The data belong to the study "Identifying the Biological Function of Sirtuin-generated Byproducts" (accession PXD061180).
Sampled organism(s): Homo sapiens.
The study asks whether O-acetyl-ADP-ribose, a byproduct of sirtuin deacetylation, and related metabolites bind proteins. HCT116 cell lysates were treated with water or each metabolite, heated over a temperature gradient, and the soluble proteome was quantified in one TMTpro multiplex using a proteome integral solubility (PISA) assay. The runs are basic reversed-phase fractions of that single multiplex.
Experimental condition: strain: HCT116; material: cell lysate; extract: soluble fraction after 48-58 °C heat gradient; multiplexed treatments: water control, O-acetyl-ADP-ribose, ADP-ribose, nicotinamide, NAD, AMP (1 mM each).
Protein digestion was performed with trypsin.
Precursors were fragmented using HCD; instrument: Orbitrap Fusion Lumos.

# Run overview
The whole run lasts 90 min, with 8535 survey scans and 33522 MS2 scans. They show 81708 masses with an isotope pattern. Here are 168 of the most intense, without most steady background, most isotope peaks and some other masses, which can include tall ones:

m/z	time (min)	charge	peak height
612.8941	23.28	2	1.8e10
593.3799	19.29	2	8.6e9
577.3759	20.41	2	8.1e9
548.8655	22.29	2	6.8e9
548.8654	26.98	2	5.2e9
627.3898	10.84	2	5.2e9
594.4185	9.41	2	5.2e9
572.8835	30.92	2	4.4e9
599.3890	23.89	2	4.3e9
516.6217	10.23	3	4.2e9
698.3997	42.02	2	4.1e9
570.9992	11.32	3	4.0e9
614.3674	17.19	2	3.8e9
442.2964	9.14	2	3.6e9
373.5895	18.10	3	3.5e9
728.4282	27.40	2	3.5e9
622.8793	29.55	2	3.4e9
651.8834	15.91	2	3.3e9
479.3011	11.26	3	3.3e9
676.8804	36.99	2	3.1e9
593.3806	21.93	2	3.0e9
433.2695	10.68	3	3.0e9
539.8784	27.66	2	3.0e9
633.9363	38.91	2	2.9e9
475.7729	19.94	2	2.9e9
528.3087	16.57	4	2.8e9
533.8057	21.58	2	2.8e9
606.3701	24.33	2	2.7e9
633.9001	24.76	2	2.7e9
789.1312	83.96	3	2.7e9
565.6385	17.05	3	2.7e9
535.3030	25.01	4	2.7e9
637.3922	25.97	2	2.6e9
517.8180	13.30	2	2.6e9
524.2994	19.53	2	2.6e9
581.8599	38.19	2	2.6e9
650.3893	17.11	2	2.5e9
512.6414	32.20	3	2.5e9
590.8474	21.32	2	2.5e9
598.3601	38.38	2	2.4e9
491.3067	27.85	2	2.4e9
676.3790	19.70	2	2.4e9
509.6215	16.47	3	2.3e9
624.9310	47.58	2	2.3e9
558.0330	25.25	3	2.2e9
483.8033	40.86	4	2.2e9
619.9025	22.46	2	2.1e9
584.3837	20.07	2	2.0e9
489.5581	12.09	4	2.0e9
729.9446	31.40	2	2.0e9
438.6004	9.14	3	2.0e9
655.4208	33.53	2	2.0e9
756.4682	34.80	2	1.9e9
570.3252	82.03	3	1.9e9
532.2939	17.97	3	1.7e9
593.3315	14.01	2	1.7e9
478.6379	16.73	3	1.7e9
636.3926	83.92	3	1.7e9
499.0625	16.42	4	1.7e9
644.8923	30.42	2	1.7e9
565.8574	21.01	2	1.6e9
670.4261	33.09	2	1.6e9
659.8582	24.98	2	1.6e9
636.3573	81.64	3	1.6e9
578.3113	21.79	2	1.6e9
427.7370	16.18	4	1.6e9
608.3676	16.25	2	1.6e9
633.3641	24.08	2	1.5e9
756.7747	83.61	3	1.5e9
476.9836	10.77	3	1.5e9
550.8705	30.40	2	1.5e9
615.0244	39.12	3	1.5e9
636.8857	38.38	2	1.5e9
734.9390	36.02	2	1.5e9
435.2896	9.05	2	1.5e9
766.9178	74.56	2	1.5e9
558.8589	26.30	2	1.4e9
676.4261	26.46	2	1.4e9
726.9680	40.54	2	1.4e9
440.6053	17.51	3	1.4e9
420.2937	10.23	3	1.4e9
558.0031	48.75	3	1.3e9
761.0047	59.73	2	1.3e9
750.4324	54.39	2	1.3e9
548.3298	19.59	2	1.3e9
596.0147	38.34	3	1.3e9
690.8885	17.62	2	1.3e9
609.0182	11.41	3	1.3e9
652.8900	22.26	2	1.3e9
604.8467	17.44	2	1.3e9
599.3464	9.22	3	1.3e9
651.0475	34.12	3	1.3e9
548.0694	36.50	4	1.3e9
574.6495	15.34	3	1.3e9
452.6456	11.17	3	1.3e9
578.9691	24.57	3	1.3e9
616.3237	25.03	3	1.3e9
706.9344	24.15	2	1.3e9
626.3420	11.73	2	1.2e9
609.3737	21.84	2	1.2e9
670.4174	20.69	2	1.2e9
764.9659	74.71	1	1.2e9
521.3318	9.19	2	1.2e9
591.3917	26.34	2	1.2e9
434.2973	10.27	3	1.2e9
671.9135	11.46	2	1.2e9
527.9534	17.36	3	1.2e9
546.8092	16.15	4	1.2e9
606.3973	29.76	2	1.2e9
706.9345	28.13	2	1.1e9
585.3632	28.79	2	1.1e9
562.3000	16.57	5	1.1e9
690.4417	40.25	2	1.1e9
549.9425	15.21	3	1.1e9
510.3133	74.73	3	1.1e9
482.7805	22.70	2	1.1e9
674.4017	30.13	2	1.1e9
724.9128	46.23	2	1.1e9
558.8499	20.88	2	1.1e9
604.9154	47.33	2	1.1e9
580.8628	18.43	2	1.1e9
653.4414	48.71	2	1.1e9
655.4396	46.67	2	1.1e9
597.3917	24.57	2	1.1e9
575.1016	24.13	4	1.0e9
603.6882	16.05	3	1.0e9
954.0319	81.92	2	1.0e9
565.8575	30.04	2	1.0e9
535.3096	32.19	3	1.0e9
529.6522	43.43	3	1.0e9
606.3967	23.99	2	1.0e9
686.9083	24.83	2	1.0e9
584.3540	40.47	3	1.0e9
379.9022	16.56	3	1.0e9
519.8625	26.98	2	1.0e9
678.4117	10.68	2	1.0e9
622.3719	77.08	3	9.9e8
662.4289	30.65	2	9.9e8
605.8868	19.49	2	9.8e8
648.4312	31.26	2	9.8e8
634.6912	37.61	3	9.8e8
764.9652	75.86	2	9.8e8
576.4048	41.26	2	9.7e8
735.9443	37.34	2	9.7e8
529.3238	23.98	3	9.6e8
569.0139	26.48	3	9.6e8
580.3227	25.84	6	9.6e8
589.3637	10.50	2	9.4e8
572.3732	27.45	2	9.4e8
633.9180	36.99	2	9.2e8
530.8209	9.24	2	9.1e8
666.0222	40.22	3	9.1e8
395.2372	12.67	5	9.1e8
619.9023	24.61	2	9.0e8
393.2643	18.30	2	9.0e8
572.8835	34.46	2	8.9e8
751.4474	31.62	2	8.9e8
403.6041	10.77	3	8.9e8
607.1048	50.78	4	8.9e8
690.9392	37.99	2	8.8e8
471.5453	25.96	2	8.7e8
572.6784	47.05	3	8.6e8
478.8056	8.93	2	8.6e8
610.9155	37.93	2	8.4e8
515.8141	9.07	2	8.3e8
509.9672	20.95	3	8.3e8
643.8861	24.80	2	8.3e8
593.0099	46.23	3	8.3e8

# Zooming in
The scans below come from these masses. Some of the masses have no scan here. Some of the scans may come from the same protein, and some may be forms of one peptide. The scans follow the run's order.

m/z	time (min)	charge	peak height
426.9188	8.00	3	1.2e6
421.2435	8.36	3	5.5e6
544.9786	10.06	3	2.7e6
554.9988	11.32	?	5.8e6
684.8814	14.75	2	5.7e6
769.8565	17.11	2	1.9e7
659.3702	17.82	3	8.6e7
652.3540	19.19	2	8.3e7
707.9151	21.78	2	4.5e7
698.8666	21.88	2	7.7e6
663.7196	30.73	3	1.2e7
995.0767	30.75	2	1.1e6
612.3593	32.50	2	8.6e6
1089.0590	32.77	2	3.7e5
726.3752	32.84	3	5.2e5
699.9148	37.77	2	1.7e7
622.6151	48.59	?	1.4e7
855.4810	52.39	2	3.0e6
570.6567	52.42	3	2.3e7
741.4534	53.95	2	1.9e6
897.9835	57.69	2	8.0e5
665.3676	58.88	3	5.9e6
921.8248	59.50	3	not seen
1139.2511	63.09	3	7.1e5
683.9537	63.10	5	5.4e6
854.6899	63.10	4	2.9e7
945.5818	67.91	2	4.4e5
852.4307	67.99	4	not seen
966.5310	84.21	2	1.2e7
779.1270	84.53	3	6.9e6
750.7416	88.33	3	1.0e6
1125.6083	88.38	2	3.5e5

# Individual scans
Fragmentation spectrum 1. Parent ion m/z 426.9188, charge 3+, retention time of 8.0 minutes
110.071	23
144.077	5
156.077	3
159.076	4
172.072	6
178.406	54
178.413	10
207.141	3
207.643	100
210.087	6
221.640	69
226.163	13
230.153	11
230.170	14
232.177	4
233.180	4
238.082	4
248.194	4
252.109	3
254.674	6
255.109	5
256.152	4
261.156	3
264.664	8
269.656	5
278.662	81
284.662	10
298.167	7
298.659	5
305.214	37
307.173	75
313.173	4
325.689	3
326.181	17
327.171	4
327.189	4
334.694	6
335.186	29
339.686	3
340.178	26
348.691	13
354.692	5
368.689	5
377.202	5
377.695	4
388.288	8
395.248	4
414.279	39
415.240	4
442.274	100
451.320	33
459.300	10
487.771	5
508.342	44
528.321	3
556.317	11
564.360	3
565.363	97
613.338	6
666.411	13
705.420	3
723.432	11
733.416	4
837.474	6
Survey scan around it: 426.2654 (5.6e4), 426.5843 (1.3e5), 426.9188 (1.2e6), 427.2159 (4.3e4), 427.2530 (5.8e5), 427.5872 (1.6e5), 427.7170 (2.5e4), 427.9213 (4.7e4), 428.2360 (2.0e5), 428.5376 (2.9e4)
Fragment assignments: {"451.320": "y1 +K(+304.21)", "226.163": "y1++", "508.342": "y2 +G", "254.674": "y2++", "565.363": "y3 +G", "666.411": "y4 +T", "723.432": "y5 +G", "837.474": "y6 +N", "442.274": "b1 +(+304.21)-H", "221.640": "b1++", "556.317": "b2 +N", "278.662": "b2++", "613.338": "b3 +G", "307.173": "b3++", "705.420": "y5-H2O", "269.656": "b2-H2O++", "298.167": "b3-H2O++", "298.659": "b3-NH3++", "348.691": "b4-H2O++", "377.202": "b5-H2O++", "377.695": "b5-NH3++", "414.279": "a1", "528.321": "a2", "144.077": "NG-CO internal", "159.076": "GT internal", "172.072": "NG internal", "110.071": "H immonium", "305.214": "cleaved tag"}
Candidates:
1) (+304.21)-HNGTGGK(+304.21), probability 98%

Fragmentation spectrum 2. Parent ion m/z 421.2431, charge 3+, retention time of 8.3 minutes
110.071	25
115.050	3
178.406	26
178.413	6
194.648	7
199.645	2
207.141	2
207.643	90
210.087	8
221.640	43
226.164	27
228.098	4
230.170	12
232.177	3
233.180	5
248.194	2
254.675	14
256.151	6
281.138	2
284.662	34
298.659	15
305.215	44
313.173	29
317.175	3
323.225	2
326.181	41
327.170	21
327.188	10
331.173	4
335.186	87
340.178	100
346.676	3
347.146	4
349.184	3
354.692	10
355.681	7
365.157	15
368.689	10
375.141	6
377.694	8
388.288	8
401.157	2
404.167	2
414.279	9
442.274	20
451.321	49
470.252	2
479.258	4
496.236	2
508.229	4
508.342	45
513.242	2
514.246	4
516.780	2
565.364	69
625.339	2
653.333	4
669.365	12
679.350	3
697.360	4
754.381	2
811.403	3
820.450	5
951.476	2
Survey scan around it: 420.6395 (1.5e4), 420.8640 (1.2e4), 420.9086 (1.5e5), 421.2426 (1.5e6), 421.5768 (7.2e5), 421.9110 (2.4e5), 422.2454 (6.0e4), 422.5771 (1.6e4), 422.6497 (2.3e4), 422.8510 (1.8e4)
Fragment assignments: {"451.321": "y1 +K(+304.21)", "226.164": "y1++", "508.342": "y2 +G", "254.675": "y2++", "565.364": "y3 +G", "820.450": "y6 +N(-17.03)GT", "442.274": "b1 +(+304.21)-H", "221.640": "b1++", "298.659": "b3++ +N(-17.03)G", "697.360": "b4 +T", "349.184": "b4++", "754.381": "b5 +G", "377.694": "b5++", "811.403": "b6 +G", "679.350": "b4-H2O", "340.178": "b4-H2O++", "368.689": "b5-H2O++", "414.279": "a1", "669.365": "a4", "115.050": "GG internal", "110.071": "H immonium", "305.215": "cleaved tag"}
Candidates:
1) (+304.21)-HN(-17.03)GTGGK(+304.21), probability 50%
2) another sequence or form, probability 50%

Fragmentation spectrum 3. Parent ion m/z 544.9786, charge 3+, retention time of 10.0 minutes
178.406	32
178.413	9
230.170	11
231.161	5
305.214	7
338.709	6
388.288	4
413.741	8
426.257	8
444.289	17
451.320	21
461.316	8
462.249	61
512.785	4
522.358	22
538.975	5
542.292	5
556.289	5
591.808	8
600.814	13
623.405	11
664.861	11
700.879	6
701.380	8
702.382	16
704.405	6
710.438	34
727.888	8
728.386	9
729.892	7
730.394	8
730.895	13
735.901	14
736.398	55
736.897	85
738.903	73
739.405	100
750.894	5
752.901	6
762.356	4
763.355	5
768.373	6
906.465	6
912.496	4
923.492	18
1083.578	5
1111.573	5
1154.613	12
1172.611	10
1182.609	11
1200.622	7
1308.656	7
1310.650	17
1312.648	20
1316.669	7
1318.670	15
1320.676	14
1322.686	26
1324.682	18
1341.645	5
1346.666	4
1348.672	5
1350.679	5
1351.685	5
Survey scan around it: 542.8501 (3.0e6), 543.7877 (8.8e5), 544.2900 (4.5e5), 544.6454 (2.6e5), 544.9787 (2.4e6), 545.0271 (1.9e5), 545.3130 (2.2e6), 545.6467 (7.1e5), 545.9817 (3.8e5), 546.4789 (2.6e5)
Fragment assignments: {"451.320": "y1 +K(+304.21)", "522.358": "y2 +A", "623.405": "y3 +T", "710.438": "y4 +S", "912.496": "y6 +SD", "1172.611": "y8 +PY", "461.316": "b1 +(+304.21)-R", "231.161": "b1++", "923.492": "b5", "462.249": "b5++", "1111.573": "b7 +ST", "556.289": "b7++", "1182.609": "b8 +A", "591.808": "b8++", "1154.613": "y8-H2O", "704.405": "b3-NH3", "906.465": "b5-NH3", "1083.578": "a7", "538.975": "parent-H2O+++", "305.214": "cleaved tag"}
Candidates:
1) (+304.21)-RPYSDSTAK(+304.21), probability 99%

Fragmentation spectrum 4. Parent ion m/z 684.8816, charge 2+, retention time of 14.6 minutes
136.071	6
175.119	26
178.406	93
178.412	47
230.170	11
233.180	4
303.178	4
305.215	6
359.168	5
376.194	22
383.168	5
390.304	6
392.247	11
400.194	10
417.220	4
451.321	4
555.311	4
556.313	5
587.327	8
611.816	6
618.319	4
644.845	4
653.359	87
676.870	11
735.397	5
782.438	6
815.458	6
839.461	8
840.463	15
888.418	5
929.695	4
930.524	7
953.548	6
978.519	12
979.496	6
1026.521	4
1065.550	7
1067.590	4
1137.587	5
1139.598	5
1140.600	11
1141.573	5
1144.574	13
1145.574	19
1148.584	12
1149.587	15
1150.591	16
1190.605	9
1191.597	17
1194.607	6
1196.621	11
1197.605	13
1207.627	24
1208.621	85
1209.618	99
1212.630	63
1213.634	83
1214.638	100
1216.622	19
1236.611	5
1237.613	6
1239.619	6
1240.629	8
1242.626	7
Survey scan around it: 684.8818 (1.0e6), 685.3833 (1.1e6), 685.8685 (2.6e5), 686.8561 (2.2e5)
Fragment assignments: {"175.119": "y1 +R", "303.178": "y2 +Q", "417.220": "y3 +N", "587.327": "y5 +GI", "392.247": "b1 +(+304.21)-S", "555.311": "b2 +Y", "782.438": "b4 +QV", "839.461": "b5 +G", "400.194": "y3-NH3", "305.215": "cleaved tag"}
Candidates:
1) (+304.21)-SYQVGINQR, probability 90%

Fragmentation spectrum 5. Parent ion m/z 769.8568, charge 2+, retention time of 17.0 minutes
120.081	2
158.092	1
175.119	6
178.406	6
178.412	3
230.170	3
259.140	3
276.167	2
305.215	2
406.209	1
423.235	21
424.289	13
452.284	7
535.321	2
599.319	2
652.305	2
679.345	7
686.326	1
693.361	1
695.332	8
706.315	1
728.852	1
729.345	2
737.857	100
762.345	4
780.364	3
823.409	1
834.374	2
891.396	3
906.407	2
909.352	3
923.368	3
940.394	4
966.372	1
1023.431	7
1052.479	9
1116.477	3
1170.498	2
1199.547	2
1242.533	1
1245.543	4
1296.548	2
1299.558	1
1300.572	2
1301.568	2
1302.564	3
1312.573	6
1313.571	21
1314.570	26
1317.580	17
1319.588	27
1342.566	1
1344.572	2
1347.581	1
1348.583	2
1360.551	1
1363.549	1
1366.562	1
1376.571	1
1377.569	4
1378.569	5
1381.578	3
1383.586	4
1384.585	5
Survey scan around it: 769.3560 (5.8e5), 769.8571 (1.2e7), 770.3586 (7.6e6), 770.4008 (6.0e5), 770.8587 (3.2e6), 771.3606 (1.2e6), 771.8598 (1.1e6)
Fragment assignments: {"175.119": "y1 +R", "276.167": "y2 +T", "423.235": "y3 +F", "652.305": "y6 +GGD", "780.364": "y7 +Q", "940.394": "y8 +C(+57.02)", "452.284": "b1 +(+304.21)-F", "599.319": "b2 +M(+15.99)", "1116.477": "b7", "158.092": "y1-NH3", "259.140": "y2-NH3", "406.209": "y3-NH3", "923.368": "y8-NH3", "1023.431": "y9-CH4SO", "535.321": "b2-CH4SO", "823.409": "b4-CH4SO", "1052.479": "b7-CH4SO", "1199.547": "b8-CH4SO", "1245.543": "b8-H2O", "424.289": "a1", "737.857": "parent-CH4SO++", "120.081": "F immonium", "305.215": "cleaved tag"}
Candidates:
1) (+304.21)-FM(+15.99)C(+57.02)QGGDFTR, probability 99%

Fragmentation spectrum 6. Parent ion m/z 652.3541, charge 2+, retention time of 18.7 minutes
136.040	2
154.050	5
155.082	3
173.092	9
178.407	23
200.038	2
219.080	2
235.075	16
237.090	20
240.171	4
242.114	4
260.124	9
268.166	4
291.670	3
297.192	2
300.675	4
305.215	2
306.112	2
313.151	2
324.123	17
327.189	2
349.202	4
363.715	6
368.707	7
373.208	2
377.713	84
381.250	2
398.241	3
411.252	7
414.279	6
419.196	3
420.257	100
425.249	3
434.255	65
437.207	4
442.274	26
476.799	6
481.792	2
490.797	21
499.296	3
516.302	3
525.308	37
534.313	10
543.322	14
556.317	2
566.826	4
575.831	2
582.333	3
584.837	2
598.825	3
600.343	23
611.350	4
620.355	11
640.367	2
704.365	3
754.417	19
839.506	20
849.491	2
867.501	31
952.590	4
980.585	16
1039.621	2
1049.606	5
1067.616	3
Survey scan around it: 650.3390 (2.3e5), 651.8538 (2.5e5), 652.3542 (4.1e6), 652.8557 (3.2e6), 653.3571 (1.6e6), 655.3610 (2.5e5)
Fragment assignments: {"237.090": "y2 +M(+15.99)A", "324.123": "y3 +S", "437.207": "y4 +L", "704.365": "y7 +PGI", "442.274": "b1 +(+304.21)-H", "543.322": "b2 +T", "600.343": "b3 +G", "754.417": "b5 +PG", "377.713": "b5++", "867.501": "b6 +I", "434.255": "b6++", "980.585": "b7 +L", "490.797": "b7++", "1067.616": "b8 +S", "534.313": "b8++", "173.092": "y2-CH4SO", "219.080": "y2-H2O", "260.124": "y3-CH4SO", "306.112": "y3-H2O", "373.208": "y4-CH4SO", "419.196": "y4-H2O", "640.367": "y7-CH4SO", "525.308": "b2-H2O", "582.333": "b3-H2O", "368.707": "b5-H2O++", "849.491": "b6-H2O", "425.249": "b6-H2O++", "481.792": "b7-H2O++", "1049.606": "b8-H2O", "598.825": "b9-H2O++", "414.279": "a1", "839.506": "a6", "952.590": "a7", "1039.621": "a8", "620.355": "parent-CH4SO++", "155.082": "GP internal", "235.075": "SM(+15.99) internal", "268.166": "PGI internal", "313.151": "TGPG internal", "381.250": "PGIL internal", "305.215": "cleaved tag"}
Candidates:
1) (+304.21)-HTGPGILSM(+15.99)A, probability 70%
2) (+304.21)-HTGPGLLSM(+15.99)A, probability 30%
The I/L forms fit the peaks equally well.

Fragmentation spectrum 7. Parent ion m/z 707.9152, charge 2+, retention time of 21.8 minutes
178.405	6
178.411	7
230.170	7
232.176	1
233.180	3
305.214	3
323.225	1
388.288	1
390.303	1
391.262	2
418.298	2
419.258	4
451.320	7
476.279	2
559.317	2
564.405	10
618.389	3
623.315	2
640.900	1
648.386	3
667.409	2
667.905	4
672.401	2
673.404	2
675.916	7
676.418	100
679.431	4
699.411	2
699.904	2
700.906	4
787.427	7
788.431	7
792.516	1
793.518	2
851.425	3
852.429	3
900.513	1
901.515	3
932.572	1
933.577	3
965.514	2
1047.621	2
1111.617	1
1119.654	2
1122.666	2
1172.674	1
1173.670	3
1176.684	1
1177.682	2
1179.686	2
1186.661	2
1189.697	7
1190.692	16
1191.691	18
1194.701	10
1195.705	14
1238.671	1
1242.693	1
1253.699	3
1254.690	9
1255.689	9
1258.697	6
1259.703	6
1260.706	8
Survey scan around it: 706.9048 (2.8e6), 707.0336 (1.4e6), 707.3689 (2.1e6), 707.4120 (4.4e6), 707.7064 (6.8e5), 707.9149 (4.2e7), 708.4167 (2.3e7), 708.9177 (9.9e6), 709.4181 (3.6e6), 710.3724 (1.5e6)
Fragment assignments: {"451.320": "y1 +K(+304.21)", "564.405": "y2 +L", "679.431": "y3 +D", "792.516": "y4 +I", "419.258": "b1 +(+304.21)-N", "476.279": "b2 +G", "623.315": "b3 +M(+15.99)", "851.425": "b5 +ID", "932.572": "y6-CH4SO", "559.317": "b3-CH4SO", "672.401": "b4-CH4SO", "787.427": "b5-CH4SO", "900.513": "b6-CH4SO", "391.262": "a1", "675.916": "parent-CH4SO++", "305.214": "cleaved tag"}
Candidates:
1) (+304.21)-NGM(+15.99)IDLK(+304.21), probability 85%
2) another sequence or form, probability 15%

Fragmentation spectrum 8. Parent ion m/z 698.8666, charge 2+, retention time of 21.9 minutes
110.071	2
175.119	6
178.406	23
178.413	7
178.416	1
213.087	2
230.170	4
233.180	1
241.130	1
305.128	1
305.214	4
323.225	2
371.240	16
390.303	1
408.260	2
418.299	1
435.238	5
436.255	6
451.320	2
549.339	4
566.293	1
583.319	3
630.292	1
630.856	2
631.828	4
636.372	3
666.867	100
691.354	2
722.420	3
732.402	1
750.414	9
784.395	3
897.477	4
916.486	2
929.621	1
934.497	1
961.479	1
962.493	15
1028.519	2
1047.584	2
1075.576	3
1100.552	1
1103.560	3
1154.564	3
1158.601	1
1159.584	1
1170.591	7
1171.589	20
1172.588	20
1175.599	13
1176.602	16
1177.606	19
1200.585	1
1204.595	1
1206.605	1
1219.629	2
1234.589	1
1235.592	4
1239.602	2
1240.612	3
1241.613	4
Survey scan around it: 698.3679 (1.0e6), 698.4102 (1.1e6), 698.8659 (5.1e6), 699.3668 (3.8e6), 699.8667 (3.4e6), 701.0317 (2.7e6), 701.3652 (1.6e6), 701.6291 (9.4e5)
Fragment assignments: {"175.119": "y1 +R", "435.238": "y3 +LM(+15.99)", "961.479": "y8", "436.255": "b1 +(+304.21)-M", "549.339": "b2 +L", "636.372": "b3 +S", "750.414": "b4 +N", "962.493": "b6 +PD", "1075.576": "b7 +L", "305.128": "y2-NH3", "371.240": "y3-CH4SO", "583.319": "y5-CH4SO", "630.292": "y5-NH3", "784.395": "y7-CH4SO", "897.477": "y8-CH4SO", "732.402": "b4-H2O", "1204.595": "b8-H2O", "408.260": "a1", "722.420": "a4", "934.497": "a6", "1047.584": "a7", "666.867": "parent-CH4SO++", "305.214": "cleaved tag"}
Candidates:
1) (+304.21)-MLSNPDLM(+15.99)R, probability 99%

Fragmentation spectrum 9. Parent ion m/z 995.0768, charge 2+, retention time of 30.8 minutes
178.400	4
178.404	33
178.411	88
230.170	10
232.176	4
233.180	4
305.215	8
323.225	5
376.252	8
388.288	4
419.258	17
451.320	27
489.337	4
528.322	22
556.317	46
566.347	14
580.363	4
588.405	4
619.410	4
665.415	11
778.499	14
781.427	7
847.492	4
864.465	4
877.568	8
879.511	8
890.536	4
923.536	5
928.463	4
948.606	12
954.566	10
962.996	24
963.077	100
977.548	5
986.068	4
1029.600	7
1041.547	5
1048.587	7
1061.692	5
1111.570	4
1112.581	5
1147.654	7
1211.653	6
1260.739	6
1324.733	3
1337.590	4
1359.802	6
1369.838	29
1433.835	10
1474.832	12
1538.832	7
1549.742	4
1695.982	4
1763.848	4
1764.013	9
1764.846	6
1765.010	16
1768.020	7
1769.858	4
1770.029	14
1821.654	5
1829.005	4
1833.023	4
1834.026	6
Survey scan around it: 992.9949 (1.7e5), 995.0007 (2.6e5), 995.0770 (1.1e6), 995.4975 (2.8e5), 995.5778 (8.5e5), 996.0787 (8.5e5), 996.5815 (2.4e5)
Fragment assignments: {"451.320": "y1 +K(+304.21)", "566.347": "y2 +D", "665.415": "y3 +V", "778.499": "y4 +L", "877.568": "y5 +V", "948.606": "y6 +A", "1061.692": "y7 +I", "1433.835": "y10 +PQM(+15.99)", "419.258": "b1 +(+304.21)-N", "556.317": "b2 +H", "781.427": "b4 +PQ", "928.463": "b5 +M(+15.99)", "1041.547": "b6 +I", "1112.581": "b7 +A", "1211.653": "b8 +V", "1324.733": "b9 +L", "1538.832": "b11 +VD", "1369.838": "y10-CH4SO", "864.465": "b5-CH4SO", "977.548": "b6-CH4SO", "1048.587": "b7-CH4SO", "1147.654": "b8-CH4SO", "1260.739": "b9-CH4SO", "1359.802": "b10-CH4SO", "1474.832": "b11-CH4SO", "528.322": "a2", "963.077": "parent-CH4SO++", "986.068": "parent-H2O++", "305.215": "cleaved tag"}
Candidates:
1) (+304.21)-NHPQM(+15.99)IAVLVDK(+304.21), probability 99%

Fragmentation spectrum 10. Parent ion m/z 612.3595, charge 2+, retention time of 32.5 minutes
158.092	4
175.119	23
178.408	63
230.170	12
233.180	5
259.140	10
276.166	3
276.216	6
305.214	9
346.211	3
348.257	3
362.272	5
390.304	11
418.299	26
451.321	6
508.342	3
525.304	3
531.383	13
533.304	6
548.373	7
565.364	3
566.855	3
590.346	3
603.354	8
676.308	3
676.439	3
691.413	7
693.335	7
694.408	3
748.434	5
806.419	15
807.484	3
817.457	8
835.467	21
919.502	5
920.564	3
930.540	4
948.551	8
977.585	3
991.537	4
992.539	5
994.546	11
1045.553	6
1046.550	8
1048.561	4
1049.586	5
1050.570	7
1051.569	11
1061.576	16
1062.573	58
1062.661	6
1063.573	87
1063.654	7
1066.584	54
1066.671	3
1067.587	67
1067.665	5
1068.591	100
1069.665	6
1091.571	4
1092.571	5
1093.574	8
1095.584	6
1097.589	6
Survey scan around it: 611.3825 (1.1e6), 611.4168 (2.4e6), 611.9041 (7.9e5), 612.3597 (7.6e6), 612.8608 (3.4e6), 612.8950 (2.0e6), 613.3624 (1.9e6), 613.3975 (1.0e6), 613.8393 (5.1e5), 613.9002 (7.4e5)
Fragment assignments: {"175.119": "y1 +R", "276.166": "y2 +T", "533.304": "y5 +GSL", "693.335": "y6 +C(+57.02)", "806.419": "y7 +L", "418.299": "b1 +(+304.21)-L", "531.383": "b2 +L", "691.413": "b3 +C(+57.02)", "748.434": "b4 +G", "835.467": "b5 +S", "948.551": "b6 +L", "158.092": "y1-NH3", "259.140": "y2-NH3", "676.308": "y6-NH3", "817.457": "b5-H2O", "930.540": "b6-H2O", "390.304": "a1", "603.354": "parent-H2O++", "305.214": "cleaved tag"}
Candidates:
1) (+304.21)-LLC(+57.02)GSLTR, probability 99%

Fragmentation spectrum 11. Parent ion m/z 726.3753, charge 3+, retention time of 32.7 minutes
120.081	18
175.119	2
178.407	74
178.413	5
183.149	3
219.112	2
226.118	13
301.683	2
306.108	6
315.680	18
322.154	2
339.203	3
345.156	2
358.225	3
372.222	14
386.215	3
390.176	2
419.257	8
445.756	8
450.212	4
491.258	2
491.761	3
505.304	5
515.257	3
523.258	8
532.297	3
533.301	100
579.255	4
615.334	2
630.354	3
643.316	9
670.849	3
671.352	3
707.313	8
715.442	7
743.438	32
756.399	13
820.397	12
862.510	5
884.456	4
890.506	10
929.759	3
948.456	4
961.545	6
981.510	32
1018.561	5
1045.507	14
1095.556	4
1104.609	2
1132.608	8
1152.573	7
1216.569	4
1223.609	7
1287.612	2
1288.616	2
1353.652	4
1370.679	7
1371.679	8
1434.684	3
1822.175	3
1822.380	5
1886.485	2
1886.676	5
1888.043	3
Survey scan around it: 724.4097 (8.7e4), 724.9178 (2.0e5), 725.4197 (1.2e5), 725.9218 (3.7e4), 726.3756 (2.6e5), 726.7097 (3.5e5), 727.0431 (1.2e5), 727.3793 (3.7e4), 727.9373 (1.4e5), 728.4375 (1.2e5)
Fragment assignments: {"175.119": "y1 +R", "322.154": "y2 +M(+15.99)", "450.212": "y3 +Q", "579.255": "y4 +E", "707.313": "y5 +Q", "820.397": "y6 +L", "948.456": "y7 +Q", "1045.507": "y8 +P", "523.258": "y8++", "1216.569": "y10 +GN", "1287.612": "y11 +A", "1434.684": "y12 +F", "419.257": "b1 +(+304.21)-N", "533.301": "b2 +N", "630.354": "b3 +P", "743.438": "b4 +L", "890.506": "b5 +F", "961.545": "b6 +A", "1018.561": "b7 +G", "1132.608": "b8 +N", "386.215": "y3-CH4SO", "515.257": "y4-CH4SO", "643.316": "y5-CH4SO", "345.156": "y5-H2O++", "756.399": "y6-CH4SO", "884.456": "y7-CH4SO", "981.510": "y8-CH4SO", "491.258": "y8-CH4SO++", "1095.556": "y9-CH4SO", "1152.573": "y10-CH4SO", "1223.609": "y11-CH4SO", "1370.679": "y12-CH4SO", "505.304": "a2", "715.442": "a4", "862.510": "a5", "1104.609": "a8", "219.112": "FA internal", "226.118": "PQ internal", "339.203": "PQL internal", "390.176": "FAGN internal", "120.081": "F immonium", "1288.616": "y11 iso1", "1371.679": "y12-CH4SO iso1"}
Candidates:
1) (+304.21)-NNPLFAGNPQLQEQM(+15.99)R, probability 99%

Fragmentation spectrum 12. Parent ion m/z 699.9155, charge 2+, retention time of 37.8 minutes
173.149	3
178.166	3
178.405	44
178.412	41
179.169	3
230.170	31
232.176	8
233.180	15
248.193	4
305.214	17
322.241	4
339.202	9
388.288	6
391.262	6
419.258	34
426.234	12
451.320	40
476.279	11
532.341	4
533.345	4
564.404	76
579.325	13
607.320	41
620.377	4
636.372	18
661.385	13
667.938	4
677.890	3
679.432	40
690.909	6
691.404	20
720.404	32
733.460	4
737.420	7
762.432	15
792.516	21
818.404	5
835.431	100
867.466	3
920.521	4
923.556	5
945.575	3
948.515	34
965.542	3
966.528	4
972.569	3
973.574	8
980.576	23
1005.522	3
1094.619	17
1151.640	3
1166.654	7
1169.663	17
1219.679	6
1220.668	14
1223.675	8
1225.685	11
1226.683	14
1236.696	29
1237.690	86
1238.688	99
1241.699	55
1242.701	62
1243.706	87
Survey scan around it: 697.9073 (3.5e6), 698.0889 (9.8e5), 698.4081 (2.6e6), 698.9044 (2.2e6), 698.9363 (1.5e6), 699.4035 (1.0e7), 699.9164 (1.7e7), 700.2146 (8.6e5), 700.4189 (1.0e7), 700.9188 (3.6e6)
Against scan 7, this peptide measures about 16.00 Da lighter. Recurring here: scan 7's b1, b2, y1, y2, y3 and y4. Moved by the same mass: that scan's b3 to 607.320, b5 to 835.431.
Fragment assignments: {"451.320": "y1 +K(+304.21)", "564.404": "y2 +L", "679.432": "y3 +D", "792.516": "y4 +I", "923.556": "y5 +M", "980.576": "y6 +G", "419.258": "b1 +(+304.21)-N", "476.279": "b2 +G", "607.320": "b3 +M", "720.404": "b4 +I", "835.431": "b5 +D", "948.515": "b6 +L", "818.404": "b5-NH3", "391.262": "a1", "579.325": "a3", "920.521": "a6", "690.909": "parent-H2O++", "691.404": "parent-NH3++", "305.214": "cleaved tag"}
Candidates:
1) (+304.21)-NGMIDLK(+304.21), probability 99%

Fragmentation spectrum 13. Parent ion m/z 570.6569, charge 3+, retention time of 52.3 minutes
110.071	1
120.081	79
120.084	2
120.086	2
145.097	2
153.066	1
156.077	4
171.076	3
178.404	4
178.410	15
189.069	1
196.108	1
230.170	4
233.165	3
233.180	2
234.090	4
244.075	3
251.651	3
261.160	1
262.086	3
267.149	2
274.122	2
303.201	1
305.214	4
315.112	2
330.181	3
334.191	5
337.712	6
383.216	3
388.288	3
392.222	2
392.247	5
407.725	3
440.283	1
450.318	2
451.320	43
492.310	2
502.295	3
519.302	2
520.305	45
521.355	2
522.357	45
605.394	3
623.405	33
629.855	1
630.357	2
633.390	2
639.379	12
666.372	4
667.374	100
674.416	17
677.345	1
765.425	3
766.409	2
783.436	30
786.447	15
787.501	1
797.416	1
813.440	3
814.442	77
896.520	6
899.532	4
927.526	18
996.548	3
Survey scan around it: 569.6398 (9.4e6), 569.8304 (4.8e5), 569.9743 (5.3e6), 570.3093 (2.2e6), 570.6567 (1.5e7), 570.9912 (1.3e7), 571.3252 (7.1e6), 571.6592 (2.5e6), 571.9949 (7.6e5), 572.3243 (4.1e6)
Fragment assignments: {"451.320": "y1 +K(+304.21)", "522.357": "y2 +A", "623.405": "y3 +T", "783.436": "y4 +C(+57.02)", "392.222": "y4++", "896.520": "y5 +I", "392.247": "b1 +(+304.21)-S", "520.305": "b2 +Q", "667.374": "b3 +F", "814.442": "b4 +F", "927.526": "b5 +I", "605.394": "y3-H2O", "303.201": "y3-H2O++", "765.425": "y4-H2O", "766.409": "y4-NH3", "383.216": "y4-H2O++", "502.295": "b2-H2O", "797.416": "b4-NH3", "492.310": "a2", "639.379": "a3", "786.447": "a4", "899.532": "a5", "233.165": "FI-CO internal", "234.090": "C(+57.02)T-CO internal", "244.075": "C(+57.02)T-H2O internal", "261.160": "FI internal", "262.086": "C(+57.02)T internal", "274.122": "IC(+57.02) internal", "120.081": "F immonium", "305.214": "cleaved tag"}
Candidates:
1) (+304.21)-SQFFIC(+57.02)TAK(+304.21), probability 99%

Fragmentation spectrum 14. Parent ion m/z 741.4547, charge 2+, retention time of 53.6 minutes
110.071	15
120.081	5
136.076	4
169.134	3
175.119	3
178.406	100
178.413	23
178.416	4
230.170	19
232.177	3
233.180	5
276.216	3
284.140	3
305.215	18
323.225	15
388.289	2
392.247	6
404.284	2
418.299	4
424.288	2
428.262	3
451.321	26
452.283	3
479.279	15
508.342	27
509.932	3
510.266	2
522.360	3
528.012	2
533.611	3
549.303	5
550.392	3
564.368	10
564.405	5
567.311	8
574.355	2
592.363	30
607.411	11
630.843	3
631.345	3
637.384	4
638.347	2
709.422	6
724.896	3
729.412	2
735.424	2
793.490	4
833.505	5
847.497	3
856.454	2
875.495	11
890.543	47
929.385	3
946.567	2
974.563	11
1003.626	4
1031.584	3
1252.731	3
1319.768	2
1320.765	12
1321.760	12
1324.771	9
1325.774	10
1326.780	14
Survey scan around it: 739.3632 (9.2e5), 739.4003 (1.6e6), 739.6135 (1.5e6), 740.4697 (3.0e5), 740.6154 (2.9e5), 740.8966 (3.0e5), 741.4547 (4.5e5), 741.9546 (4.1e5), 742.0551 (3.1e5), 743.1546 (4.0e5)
Fragment assignments: {"451.321": "y1 +K(+304.21)", "508.342": "y2 +G", "607.411": "y3 +V", "793.490": "y4 +W", "890.543": "y5 +P", "1003.626": "y6 +L", "392.247": "b1 +(+304.21)-S", "479.279": "b2 +S", "592.363": "b3 +L", "875.495": "b5 +PW", "974.563": "b6 +V", "1031.584": "b7 +G", "574.355": "b3-H2O", "564.368": "a3", "847.497": "a5", "946.567": "a6", "305.215": "cleaved tag"}
Candidates:
1) (+304.21)-SSLPWVGK(+304.21), probability 99%

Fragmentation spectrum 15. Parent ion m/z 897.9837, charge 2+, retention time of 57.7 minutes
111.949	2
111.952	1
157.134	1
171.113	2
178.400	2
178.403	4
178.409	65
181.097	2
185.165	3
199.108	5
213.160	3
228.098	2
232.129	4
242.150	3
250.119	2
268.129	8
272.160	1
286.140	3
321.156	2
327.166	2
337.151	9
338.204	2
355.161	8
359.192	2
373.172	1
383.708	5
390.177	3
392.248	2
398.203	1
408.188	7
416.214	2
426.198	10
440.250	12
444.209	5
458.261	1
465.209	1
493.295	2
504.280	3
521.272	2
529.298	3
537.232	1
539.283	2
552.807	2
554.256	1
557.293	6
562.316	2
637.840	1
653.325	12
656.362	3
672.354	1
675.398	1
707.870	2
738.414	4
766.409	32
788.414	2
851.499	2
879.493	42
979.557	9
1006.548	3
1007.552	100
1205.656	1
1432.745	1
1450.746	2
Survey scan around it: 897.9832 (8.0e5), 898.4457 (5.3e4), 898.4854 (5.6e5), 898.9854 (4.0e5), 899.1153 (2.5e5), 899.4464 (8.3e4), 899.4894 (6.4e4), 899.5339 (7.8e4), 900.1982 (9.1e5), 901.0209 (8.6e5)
Fragment assignments: {"232.129": "y2 +VN", "788.414": "y8", "392.248": "b1 +(+304.21)-S", "493.295": "b2 +T", "653.325": "b3 +C(+57.02)", "766.409": "b4 +L", "879.493": "b5 +L", "1007.552": "b6 +Q", "1205.656": "b8 +PT", "1450.746": "b11 +SSA", "1432.745": "b11-H2O", "738.414": "a4", "851.499": "a5", "979.557": "a6", "171.113": "PT-CO internal", "181.097": "PT-H2O internal", "185.165": "LV-CO internal", "199.108": "PT internal", "213.160": "LV internal", "242.150": "LQ internal", "268.129": "PTS-H2O internal", "272.160": "SAL internal", "286.140": "PTS internal", "327.166": "QPT internal", "359.192": "SSAL internal", "373.172": "PTSS internal", "440.250": "LQPT internal", "444.209": "PTSSA internal", "557.293": "PTSSAL internal"}
Candidates:
1) (+304.21)-STC(+57.02)LLQPTSSALVN, probability 99%

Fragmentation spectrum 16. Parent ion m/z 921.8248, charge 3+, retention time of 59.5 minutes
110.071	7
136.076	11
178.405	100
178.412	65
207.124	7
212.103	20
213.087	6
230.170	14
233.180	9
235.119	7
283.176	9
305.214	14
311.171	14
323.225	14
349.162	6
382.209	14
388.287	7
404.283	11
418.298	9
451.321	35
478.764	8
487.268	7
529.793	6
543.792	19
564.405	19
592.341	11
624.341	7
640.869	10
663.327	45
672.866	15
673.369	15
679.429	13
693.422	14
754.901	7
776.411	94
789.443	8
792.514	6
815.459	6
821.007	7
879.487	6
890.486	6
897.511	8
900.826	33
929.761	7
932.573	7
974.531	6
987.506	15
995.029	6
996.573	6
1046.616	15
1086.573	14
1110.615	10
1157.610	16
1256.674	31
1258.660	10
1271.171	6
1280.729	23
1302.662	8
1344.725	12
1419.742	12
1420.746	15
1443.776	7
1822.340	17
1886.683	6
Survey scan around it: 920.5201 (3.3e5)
Against scan 7, the neutral mass is about 1348.64 Da heavier. Recurring here: scan 7's y1, y2, y3 and y4.
Fragment assignments: {"451.321": "y1 +K(+304.21)", "564.405": "y2 +L", "679.429": "y3 +D", "792.514": "y4 +I", "996.573": "y6 +GM(+15.99)", "1110.615": "y7 +N", "624.341": "y8++ +H", "1344.725": "y9 +P", "672.866": "y9++", "663.327": "b3 +(+304.21)-NED", "776.411": "b4 +I", "987.506": "b6 +PN", "1086.573": "b7 +V", "1157.610": "b8 +A", "1256.674": "b9 +V", "1419.742": "b10 +Y", "932.573": "y6-CH4SO", "1046.616": "y7-CH4SO", "592.341": "y8-CH4SO++", "1280.729": "y9-CH4SO", "640.869": "y9-CH4SO++", "311.171": "PNV internal", "349.162": "PHN internal", "382.209": "PNVA internal", "110.071": "H immonium", "136.076": "Y immonium", "305.214": "cleaved tag", "673.369": "y9++ iso1", "1420.746": "b10 iso1"}
Candidates:
1) (+304.21)-NEDIPNVAVYPHNGM(+15.99)IDLK(+304.21), probability 99%

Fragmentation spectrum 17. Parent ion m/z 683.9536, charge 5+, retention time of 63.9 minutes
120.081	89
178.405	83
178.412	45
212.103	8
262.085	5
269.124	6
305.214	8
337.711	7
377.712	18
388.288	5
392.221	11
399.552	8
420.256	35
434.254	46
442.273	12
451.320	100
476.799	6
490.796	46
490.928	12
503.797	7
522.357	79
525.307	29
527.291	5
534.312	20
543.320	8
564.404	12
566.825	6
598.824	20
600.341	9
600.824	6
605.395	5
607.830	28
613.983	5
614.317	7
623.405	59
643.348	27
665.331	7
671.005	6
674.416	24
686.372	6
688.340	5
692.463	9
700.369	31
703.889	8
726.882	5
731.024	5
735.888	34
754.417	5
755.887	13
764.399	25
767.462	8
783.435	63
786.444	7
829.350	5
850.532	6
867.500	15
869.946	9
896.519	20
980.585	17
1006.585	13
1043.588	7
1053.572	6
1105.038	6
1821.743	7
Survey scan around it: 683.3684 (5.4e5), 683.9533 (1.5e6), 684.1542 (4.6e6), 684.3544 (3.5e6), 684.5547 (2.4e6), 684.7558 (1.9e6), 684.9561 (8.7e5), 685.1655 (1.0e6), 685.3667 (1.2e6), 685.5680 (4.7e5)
Compared with scan 13, the neutral mass is about 1705.78 Da heavier. Recurring here: scan 13's y1, y2, y3, y4, y4++ and y5.
Fragment assignments: {"451.320": "y1 +K(+304.21)", "522.357": "y2 +A", "623.405": "y3 +T", "783.435": "y4 +C(+57.02)", "392.221": "y4++", "896.519": "y5 +I", "1043.588": "y6 +F", "442.273": "b1 +(+304.21)-H", "543.320": "b2 +T", "600.341": "b3 +G", "754.417": "b5 +PG", "377.712": "b5++", "867.500": "b6 +I", "434.254": "b6++", "980.585": "b7 +L", "490.796": "b7++", "534.312": "b8++ +S", "607.830": "b9++ +M(+15.99)", "643.348": "b10++ +A", "700.369": "b11++ +N", "735.888": "b12++ +A", "764.399": "b13++ +G", "869.946": "b15++ +PN", "605.395": "y3-H2O", "525.307": "b2-H2O", "598.824": "b9-H2O++", "726.882": "b12-H2O++", "755.887": "b13-NH3++", "1105.038": "b20-NH3++", "212.103": "PN internal", "262.085": "C(+57.02)T internal", "269.124": "GPN internal", "120.081": "F immonium", "305.214": "cleaved tag"}
Candidates:
1) (+304.21)-HTGPGILSM(+15.99)ANAGPNTNGSQFFIC(+57.02)TAK(+304.21), probability 99%

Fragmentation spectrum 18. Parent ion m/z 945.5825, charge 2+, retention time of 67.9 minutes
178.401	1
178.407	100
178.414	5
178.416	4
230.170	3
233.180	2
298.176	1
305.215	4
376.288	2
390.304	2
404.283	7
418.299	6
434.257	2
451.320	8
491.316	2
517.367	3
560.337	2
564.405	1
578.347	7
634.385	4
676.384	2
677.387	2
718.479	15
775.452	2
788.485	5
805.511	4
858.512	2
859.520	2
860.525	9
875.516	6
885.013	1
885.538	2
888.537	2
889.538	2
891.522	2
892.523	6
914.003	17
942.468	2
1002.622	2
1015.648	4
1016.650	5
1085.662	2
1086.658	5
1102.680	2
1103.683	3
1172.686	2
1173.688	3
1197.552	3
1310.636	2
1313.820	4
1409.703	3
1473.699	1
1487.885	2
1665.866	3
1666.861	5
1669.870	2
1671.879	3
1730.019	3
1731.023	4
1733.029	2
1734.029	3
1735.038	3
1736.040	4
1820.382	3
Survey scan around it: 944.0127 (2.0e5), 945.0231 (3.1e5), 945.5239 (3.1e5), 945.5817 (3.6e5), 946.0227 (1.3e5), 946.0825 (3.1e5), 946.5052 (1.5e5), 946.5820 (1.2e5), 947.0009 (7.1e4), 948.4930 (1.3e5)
Fragment assignments: {"451.320": "y1 +K(+304.21)", "564.405": "y2 +I", "718.479": "y4 +PG", "805.511": "y5 +S", "1015.648": "y7 +PL", "1102.680": "y8 +S", "404.283": "b1 +(+304.21)-V", "491.316": "b2 +S", "578.347": "b3 +S", "788.485": "b5 +PL", "875.516": "b6 +S", "1085.662": "b8 +PL", "1172.686": "b9 +S", "560.337": "b3-H2O", "376.288": "a1", "298.176": "SPL internal", "305.215": "cleaved tag", "1016.650": "y7 iso1", "1103.683": "y8 iso1", "1173.688": "b9 iso1"}
Candidates:
1) (+304.21)-VSSPLSPLSPGIK(+304.21), probability 99%

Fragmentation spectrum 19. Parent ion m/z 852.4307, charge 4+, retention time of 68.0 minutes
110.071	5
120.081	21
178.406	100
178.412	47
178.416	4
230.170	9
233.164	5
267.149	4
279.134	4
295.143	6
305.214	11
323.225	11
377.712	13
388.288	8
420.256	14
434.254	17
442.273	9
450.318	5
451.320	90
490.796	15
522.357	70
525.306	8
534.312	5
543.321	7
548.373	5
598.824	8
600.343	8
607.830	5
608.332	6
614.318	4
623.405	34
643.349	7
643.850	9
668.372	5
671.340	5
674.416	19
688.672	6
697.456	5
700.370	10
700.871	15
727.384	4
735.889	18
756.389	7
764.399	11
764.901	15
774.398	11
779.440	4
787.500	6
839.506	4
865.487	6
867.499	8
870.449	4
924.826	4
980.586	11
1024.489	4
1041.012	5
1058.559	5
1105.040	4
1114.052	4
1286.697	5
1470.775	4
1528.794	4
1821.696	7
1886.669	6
Compared with scan 17, this peptide measures about 9.04 Da lighter. Shared peaks include that scan's b9++, b10++, b11++, b12++, b13++, y1, y2 and y3. Shifted by that mass: that scan's y4 to 774.398.
Fragment assignments: {"451.320": "y1 +K(+304.21)", "522.357": "y2 +A", "623.405": "y3 +T", "774.398": "y4 +C(+47.98)", "442.273": "b1 +(+304.21)-H", "543.321": "b2 +T", "600.343": "b3 +G", "377.712": "b5++ +PG", "867.499": "b6 +I", "434.254": "b6++", "980.586": "b7 +L", "490.796": "b7++", "534.312": "b8++ +S", "607.830": "b9++ +M(+15.99)", "643.349": "b10++ +A", "700.370": "b11++ +N", "1470.775": "b12 +A", "735.889": "b12++", "764.399": "b13++ +G", "756.389": "y4-H2O", "870.449": "y5-NH3", "525.306": "b2-H2O", "598.824": "b9-H2O++", "1041.012": "b19-NH3++", "1105.040": "b20-NH3++", "839.506": "a6", "267.149": "FF-CO internal", "295.143": "FF internal", "110.071": "H immonium", "120.081": "F immonium", "305.214": "cleaved tag", "608.332": "b9++ iso1", "643.850": "b10++ iso1", "700.871": "b11++ iso1", "764.901": "b13++ iso1"}
Candidates:
1) (+304.21)-HTGPGILSM(+15.99)ANAGPNTNGSQFFIC(+47.98)TAK(+304.21), probability 90%

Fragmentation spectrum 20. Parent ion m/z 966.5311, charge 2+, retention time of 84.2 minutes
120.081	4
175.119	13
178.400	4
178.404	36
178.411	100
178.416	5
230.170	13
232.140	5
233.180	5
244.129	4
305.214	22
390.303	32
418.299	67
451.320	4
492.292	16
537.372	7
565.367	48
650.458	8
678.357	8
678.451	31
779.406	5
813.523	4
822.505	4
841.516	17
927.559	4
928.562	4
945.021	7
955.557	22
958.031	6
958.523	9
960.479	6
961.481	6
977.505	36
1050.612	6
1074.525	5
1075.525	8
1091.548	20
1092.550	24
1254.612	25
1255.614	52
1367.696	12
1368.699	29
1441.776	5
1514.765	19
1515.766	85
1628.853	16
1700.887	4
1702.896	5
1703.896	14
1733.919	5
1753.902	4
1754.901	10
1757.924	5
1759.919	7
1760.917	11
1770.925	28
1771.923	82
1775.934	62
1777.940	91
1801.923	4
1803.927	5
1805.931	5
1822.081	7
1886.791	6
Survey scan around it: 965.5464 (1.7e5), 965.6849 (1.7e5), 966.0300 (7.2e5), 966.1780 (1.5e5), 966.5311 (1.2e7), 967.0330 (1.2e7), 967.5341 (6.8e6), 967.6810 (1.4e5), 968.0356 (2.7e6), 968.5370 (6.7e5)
Fragment assignments: {"175.119": "y1 +R", "232.140": "y2 +G", "492.292": "y4 +FL", "678.357": "y6 +GE", "779.406": "y7 +T", "977.505": "y9 +PT", "1091.548": "y10 +N", "1254.612": "y11 +Y", "1367.696": "y12 +I", "1514.765": "y13 +F", "418.299": "b1 +(+304.21)-L", "565.367": "b2 +F", "678.451": "b3 +I", "841.516": "b4 +Y", "955.557": "b5 +N", "960.479": "y9-NH3", "1074.525": "y10-NH3", "390.303": "a1", "537.372": "a2", "650.458": "a3", "813.523": "a4", "927.559": "a5", "120.081": "F immonium", "305.214": "cleaved tag", "928.562": "a5 iso1", "961.481": "y9-NH3 iso1", "1092.550": "y10 iso1"}
Candidates:
1) (+304.21)-LFIYNPTTGEFLGR, probability 99%

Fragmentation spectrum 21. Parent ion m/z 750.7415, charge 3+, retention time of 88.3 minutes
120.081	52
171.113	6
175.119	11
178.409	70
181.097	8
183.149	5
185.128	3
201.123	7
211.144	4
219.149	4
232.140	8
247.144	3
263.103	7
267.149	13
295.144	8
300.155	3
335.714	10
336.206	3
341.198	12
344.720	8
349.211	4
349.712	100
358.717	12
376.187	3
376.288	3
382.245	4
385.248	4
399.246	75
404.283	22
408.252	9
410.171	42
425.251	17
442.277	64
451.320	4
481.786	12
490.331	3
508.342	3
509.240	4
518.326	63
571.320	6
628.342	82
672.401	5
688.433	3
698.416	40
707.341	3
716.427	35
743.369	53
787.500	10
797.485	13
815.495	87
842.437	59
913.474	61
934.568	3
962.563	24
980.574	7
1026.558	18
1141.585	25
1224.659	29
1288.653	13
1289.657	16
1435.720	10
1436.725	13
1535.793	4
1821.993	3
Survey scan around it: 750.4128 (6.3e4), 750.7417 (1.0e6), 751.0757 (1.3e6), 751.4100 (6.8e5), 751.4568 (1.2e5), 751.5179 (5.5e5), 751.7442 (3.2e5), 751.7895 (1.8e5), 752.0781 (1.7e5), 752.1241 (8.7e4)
Fragment assignments: {"175.119": "y1 +R", "232.140": "y2 +G", "442.277": "y4 +PL", "571.320": "y5 +E", "628.342": "y6 +G", "743.369": "y7 +D", "842.437": "y8 +V", "913.474": "y9 +A", "1026.558": "y10 +I", "1141.585": "y11 +D", "1288.653": "y12 +F", "1435.720": "y13 +F", "404.283": "b1 +(+304.21)-V", "518.326": "b2 +N", "716.427": "b4 +PT", "815.495": "b5 +V", "962.563": "b6 +F", "1224.659": "b8 +FD", "425.251": "y4-NH3", "698.416": "b4-H2O", "797.485": "b5-H2O", "376.288": "a1", "490.331": "a2", "688.433": "a4", "787.500": "a5", "934.568": "a6", "171.113": "AV internal", "183.149": "PL-CO internal", "185.128": "IA internal", "201.123": "TV internal", "211.144": "PL internal", "219.149": "VF-CO internal", "247.144": "VF internal", "263.103": "FD internal", "267.149": "FF-CO internal", "295.144": "FF internal", "300.155": "DIA internal", "376.187": "FDI internal", "410.171": "FFD internal", "509.240": "VFFD internal", "707.341": "PTVFFD internal", "120.081": "F immonium", "1289.657": "y12 iso1", "1436.725": "y13 iso1"}
Candidates:
1) (+304.21)-VNPTVFFDIAVDGEPLGR, probability 99%

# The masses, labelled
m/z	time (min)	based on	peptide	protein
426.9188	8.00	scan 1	(+304.21)-HNGTGGK(+304.21)	PPIA (or a close relative)
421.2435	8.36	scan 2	(+304.21)-HN(-17.03)GTGGK(+304.21) (only a guess)	PPIA (or a close relative), if the peptide is right
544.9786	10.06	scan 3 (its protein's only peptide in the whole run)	(+304.21)-RPYSDSTAK(+304.21)	PTOV1 (rests on one peptide)
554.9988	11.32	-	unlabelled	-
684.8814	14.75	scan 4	(+304.21)-SYQVGINQR	CTTNBP2NL
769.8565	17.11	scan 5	(+304.21)-FM(+15.99)C(+57.02)QGGDFTR	PPIA (or a close relative)
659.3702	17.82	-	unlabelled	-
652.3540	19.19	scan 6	(+304.21)-HTGPGILSM(+15.99)A (I or L uncertain)	PPIA (or a close relative)
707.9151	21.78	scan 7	(+304.21)-NGM(+15.99)IDLK(+304.21)	ATP1B3
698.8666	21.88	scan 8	(+304.21)-MLSNPDLM(+15.99)R	UBQLN1 (or a close relative)
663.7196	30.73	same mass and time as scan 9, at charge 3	(+304.21)-NHPQM(+15.99)IAVLVDK(+304.21)	NCBP1
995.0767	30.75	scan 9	(+304.21)-NHPQM(+15.99)IAVLVDK(+304.21)	NCBP1
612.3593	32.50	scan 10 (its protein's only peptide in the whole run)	(+304.21)-LLC(+57.02)GSLTR	GEMIN4 (rests on one peptide)
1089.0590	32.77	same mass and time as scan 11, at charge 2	(+304.21)-NNPLFAGNPQLQEQM(+15.99)R	UBQLN1
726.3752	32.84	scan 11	(+304.21)-NNPLFAGNPQLQEQM(+15.99)R	UBQLN1
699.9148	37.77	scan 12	(+304.21)-NGMIDLK(+304.21)	ATP1B3
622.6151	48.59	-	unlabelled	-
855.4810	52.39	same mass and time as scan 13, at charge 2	(+304.21)-SQFFIC(+57.02)TAK(+304.21)	PPIA (or a close relative)
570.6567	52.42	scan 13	(+304.21)-SQFFIC(+57.02)TAK(+304.21)	PPIA (or a close relative)
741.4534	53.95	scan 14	(+304.21)-SSLPWVGK(+304.21)	NCBP1
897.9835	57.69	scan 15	(+304.21)-STC(+57.02)LLQPTSSALVN	SUPT16H
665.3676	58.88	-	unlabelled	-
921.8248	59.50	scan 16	(+304.21)-NEDIPNVAVYPHNGM(+15.99)IDLK(+304.21)	ATP1B3
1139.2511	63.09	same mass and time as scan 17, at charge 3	(+304.21)-HTGPGILSM(+15.99)ANAGPNTNGSQFFIC(+57.02)TAK(+304.21)	PPIA
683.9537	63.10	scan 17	(+304.21)-HTGPGILSM(+15.99)ANAGPNTNGSQFFIC(+57.02)TAK(+304.21)	PPIA
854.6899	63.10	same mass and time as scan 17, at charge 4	(+304.21)-HTGPGILSM(+15.99)ANAGPNTNGSQFFIC(+57.02)TAK(+304.21)	PPIA
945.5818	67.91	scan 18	(+304.21)-VSSPLSPLSPGIK(+304.21)	CTTNBP2NL
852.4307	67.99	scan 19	(+304.21)-HTGPGILSM(+15.99)ANAGPNTNGSQFFIC(+47.98)TAK(+304.21)	PPIA
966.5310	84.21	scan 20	(+304.21)-LFIYNPTTGEFLGR	ATP1B3
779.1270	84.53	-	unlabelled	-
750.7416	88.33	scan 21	(+304.21)-VNPTVFFDIAVDGEPLGR	PPIA
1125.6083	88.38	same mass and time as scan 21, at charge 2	(+304.21)-VNPTVFFDIAVDGEPLGR	PPIA

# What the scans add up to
- Scans 1, 5, 6, 13, 17, 19 and 21: 6 peptides of Peptidyl-prolyl cis-trans isomerase A (PPIA, P62937). These scans cover residues 2-19, 60-76 and 92-118 of its 165 residues. 4 of the peptides could also come from a close relative. Scan 2 may belong here too.
- Scans 4 and 18: 2 peptides of CTTNBP2 N-terminal-like protein (CTTNBP2NL, Q9P2B4). These scans cover residues 450-458 and 555-567 of its 639 residues.
- Scans 7, 12, 16 and 20: 3 peptides of Sodium/potassium-transporting ATPase subunit beta-3 (ATP1B3, P54709). These scans cover residues 18-31 and 195-213 of its 279 residues.
- Scans 8 and 11: 2 peptides of Ubiquilin-1 (UBQLN1, Q9UMX0). These scans cover residues 198-206 and 420-435 of its 589 residues. 1 of the peptides could also come from a close relative.
- Scans 9 and 14: 2 peptides of Nuclear cap-binding protein subunit 1 (NCBP1, Q09161). These scans cover residues 175-182 and 596-607 of its 790 residues.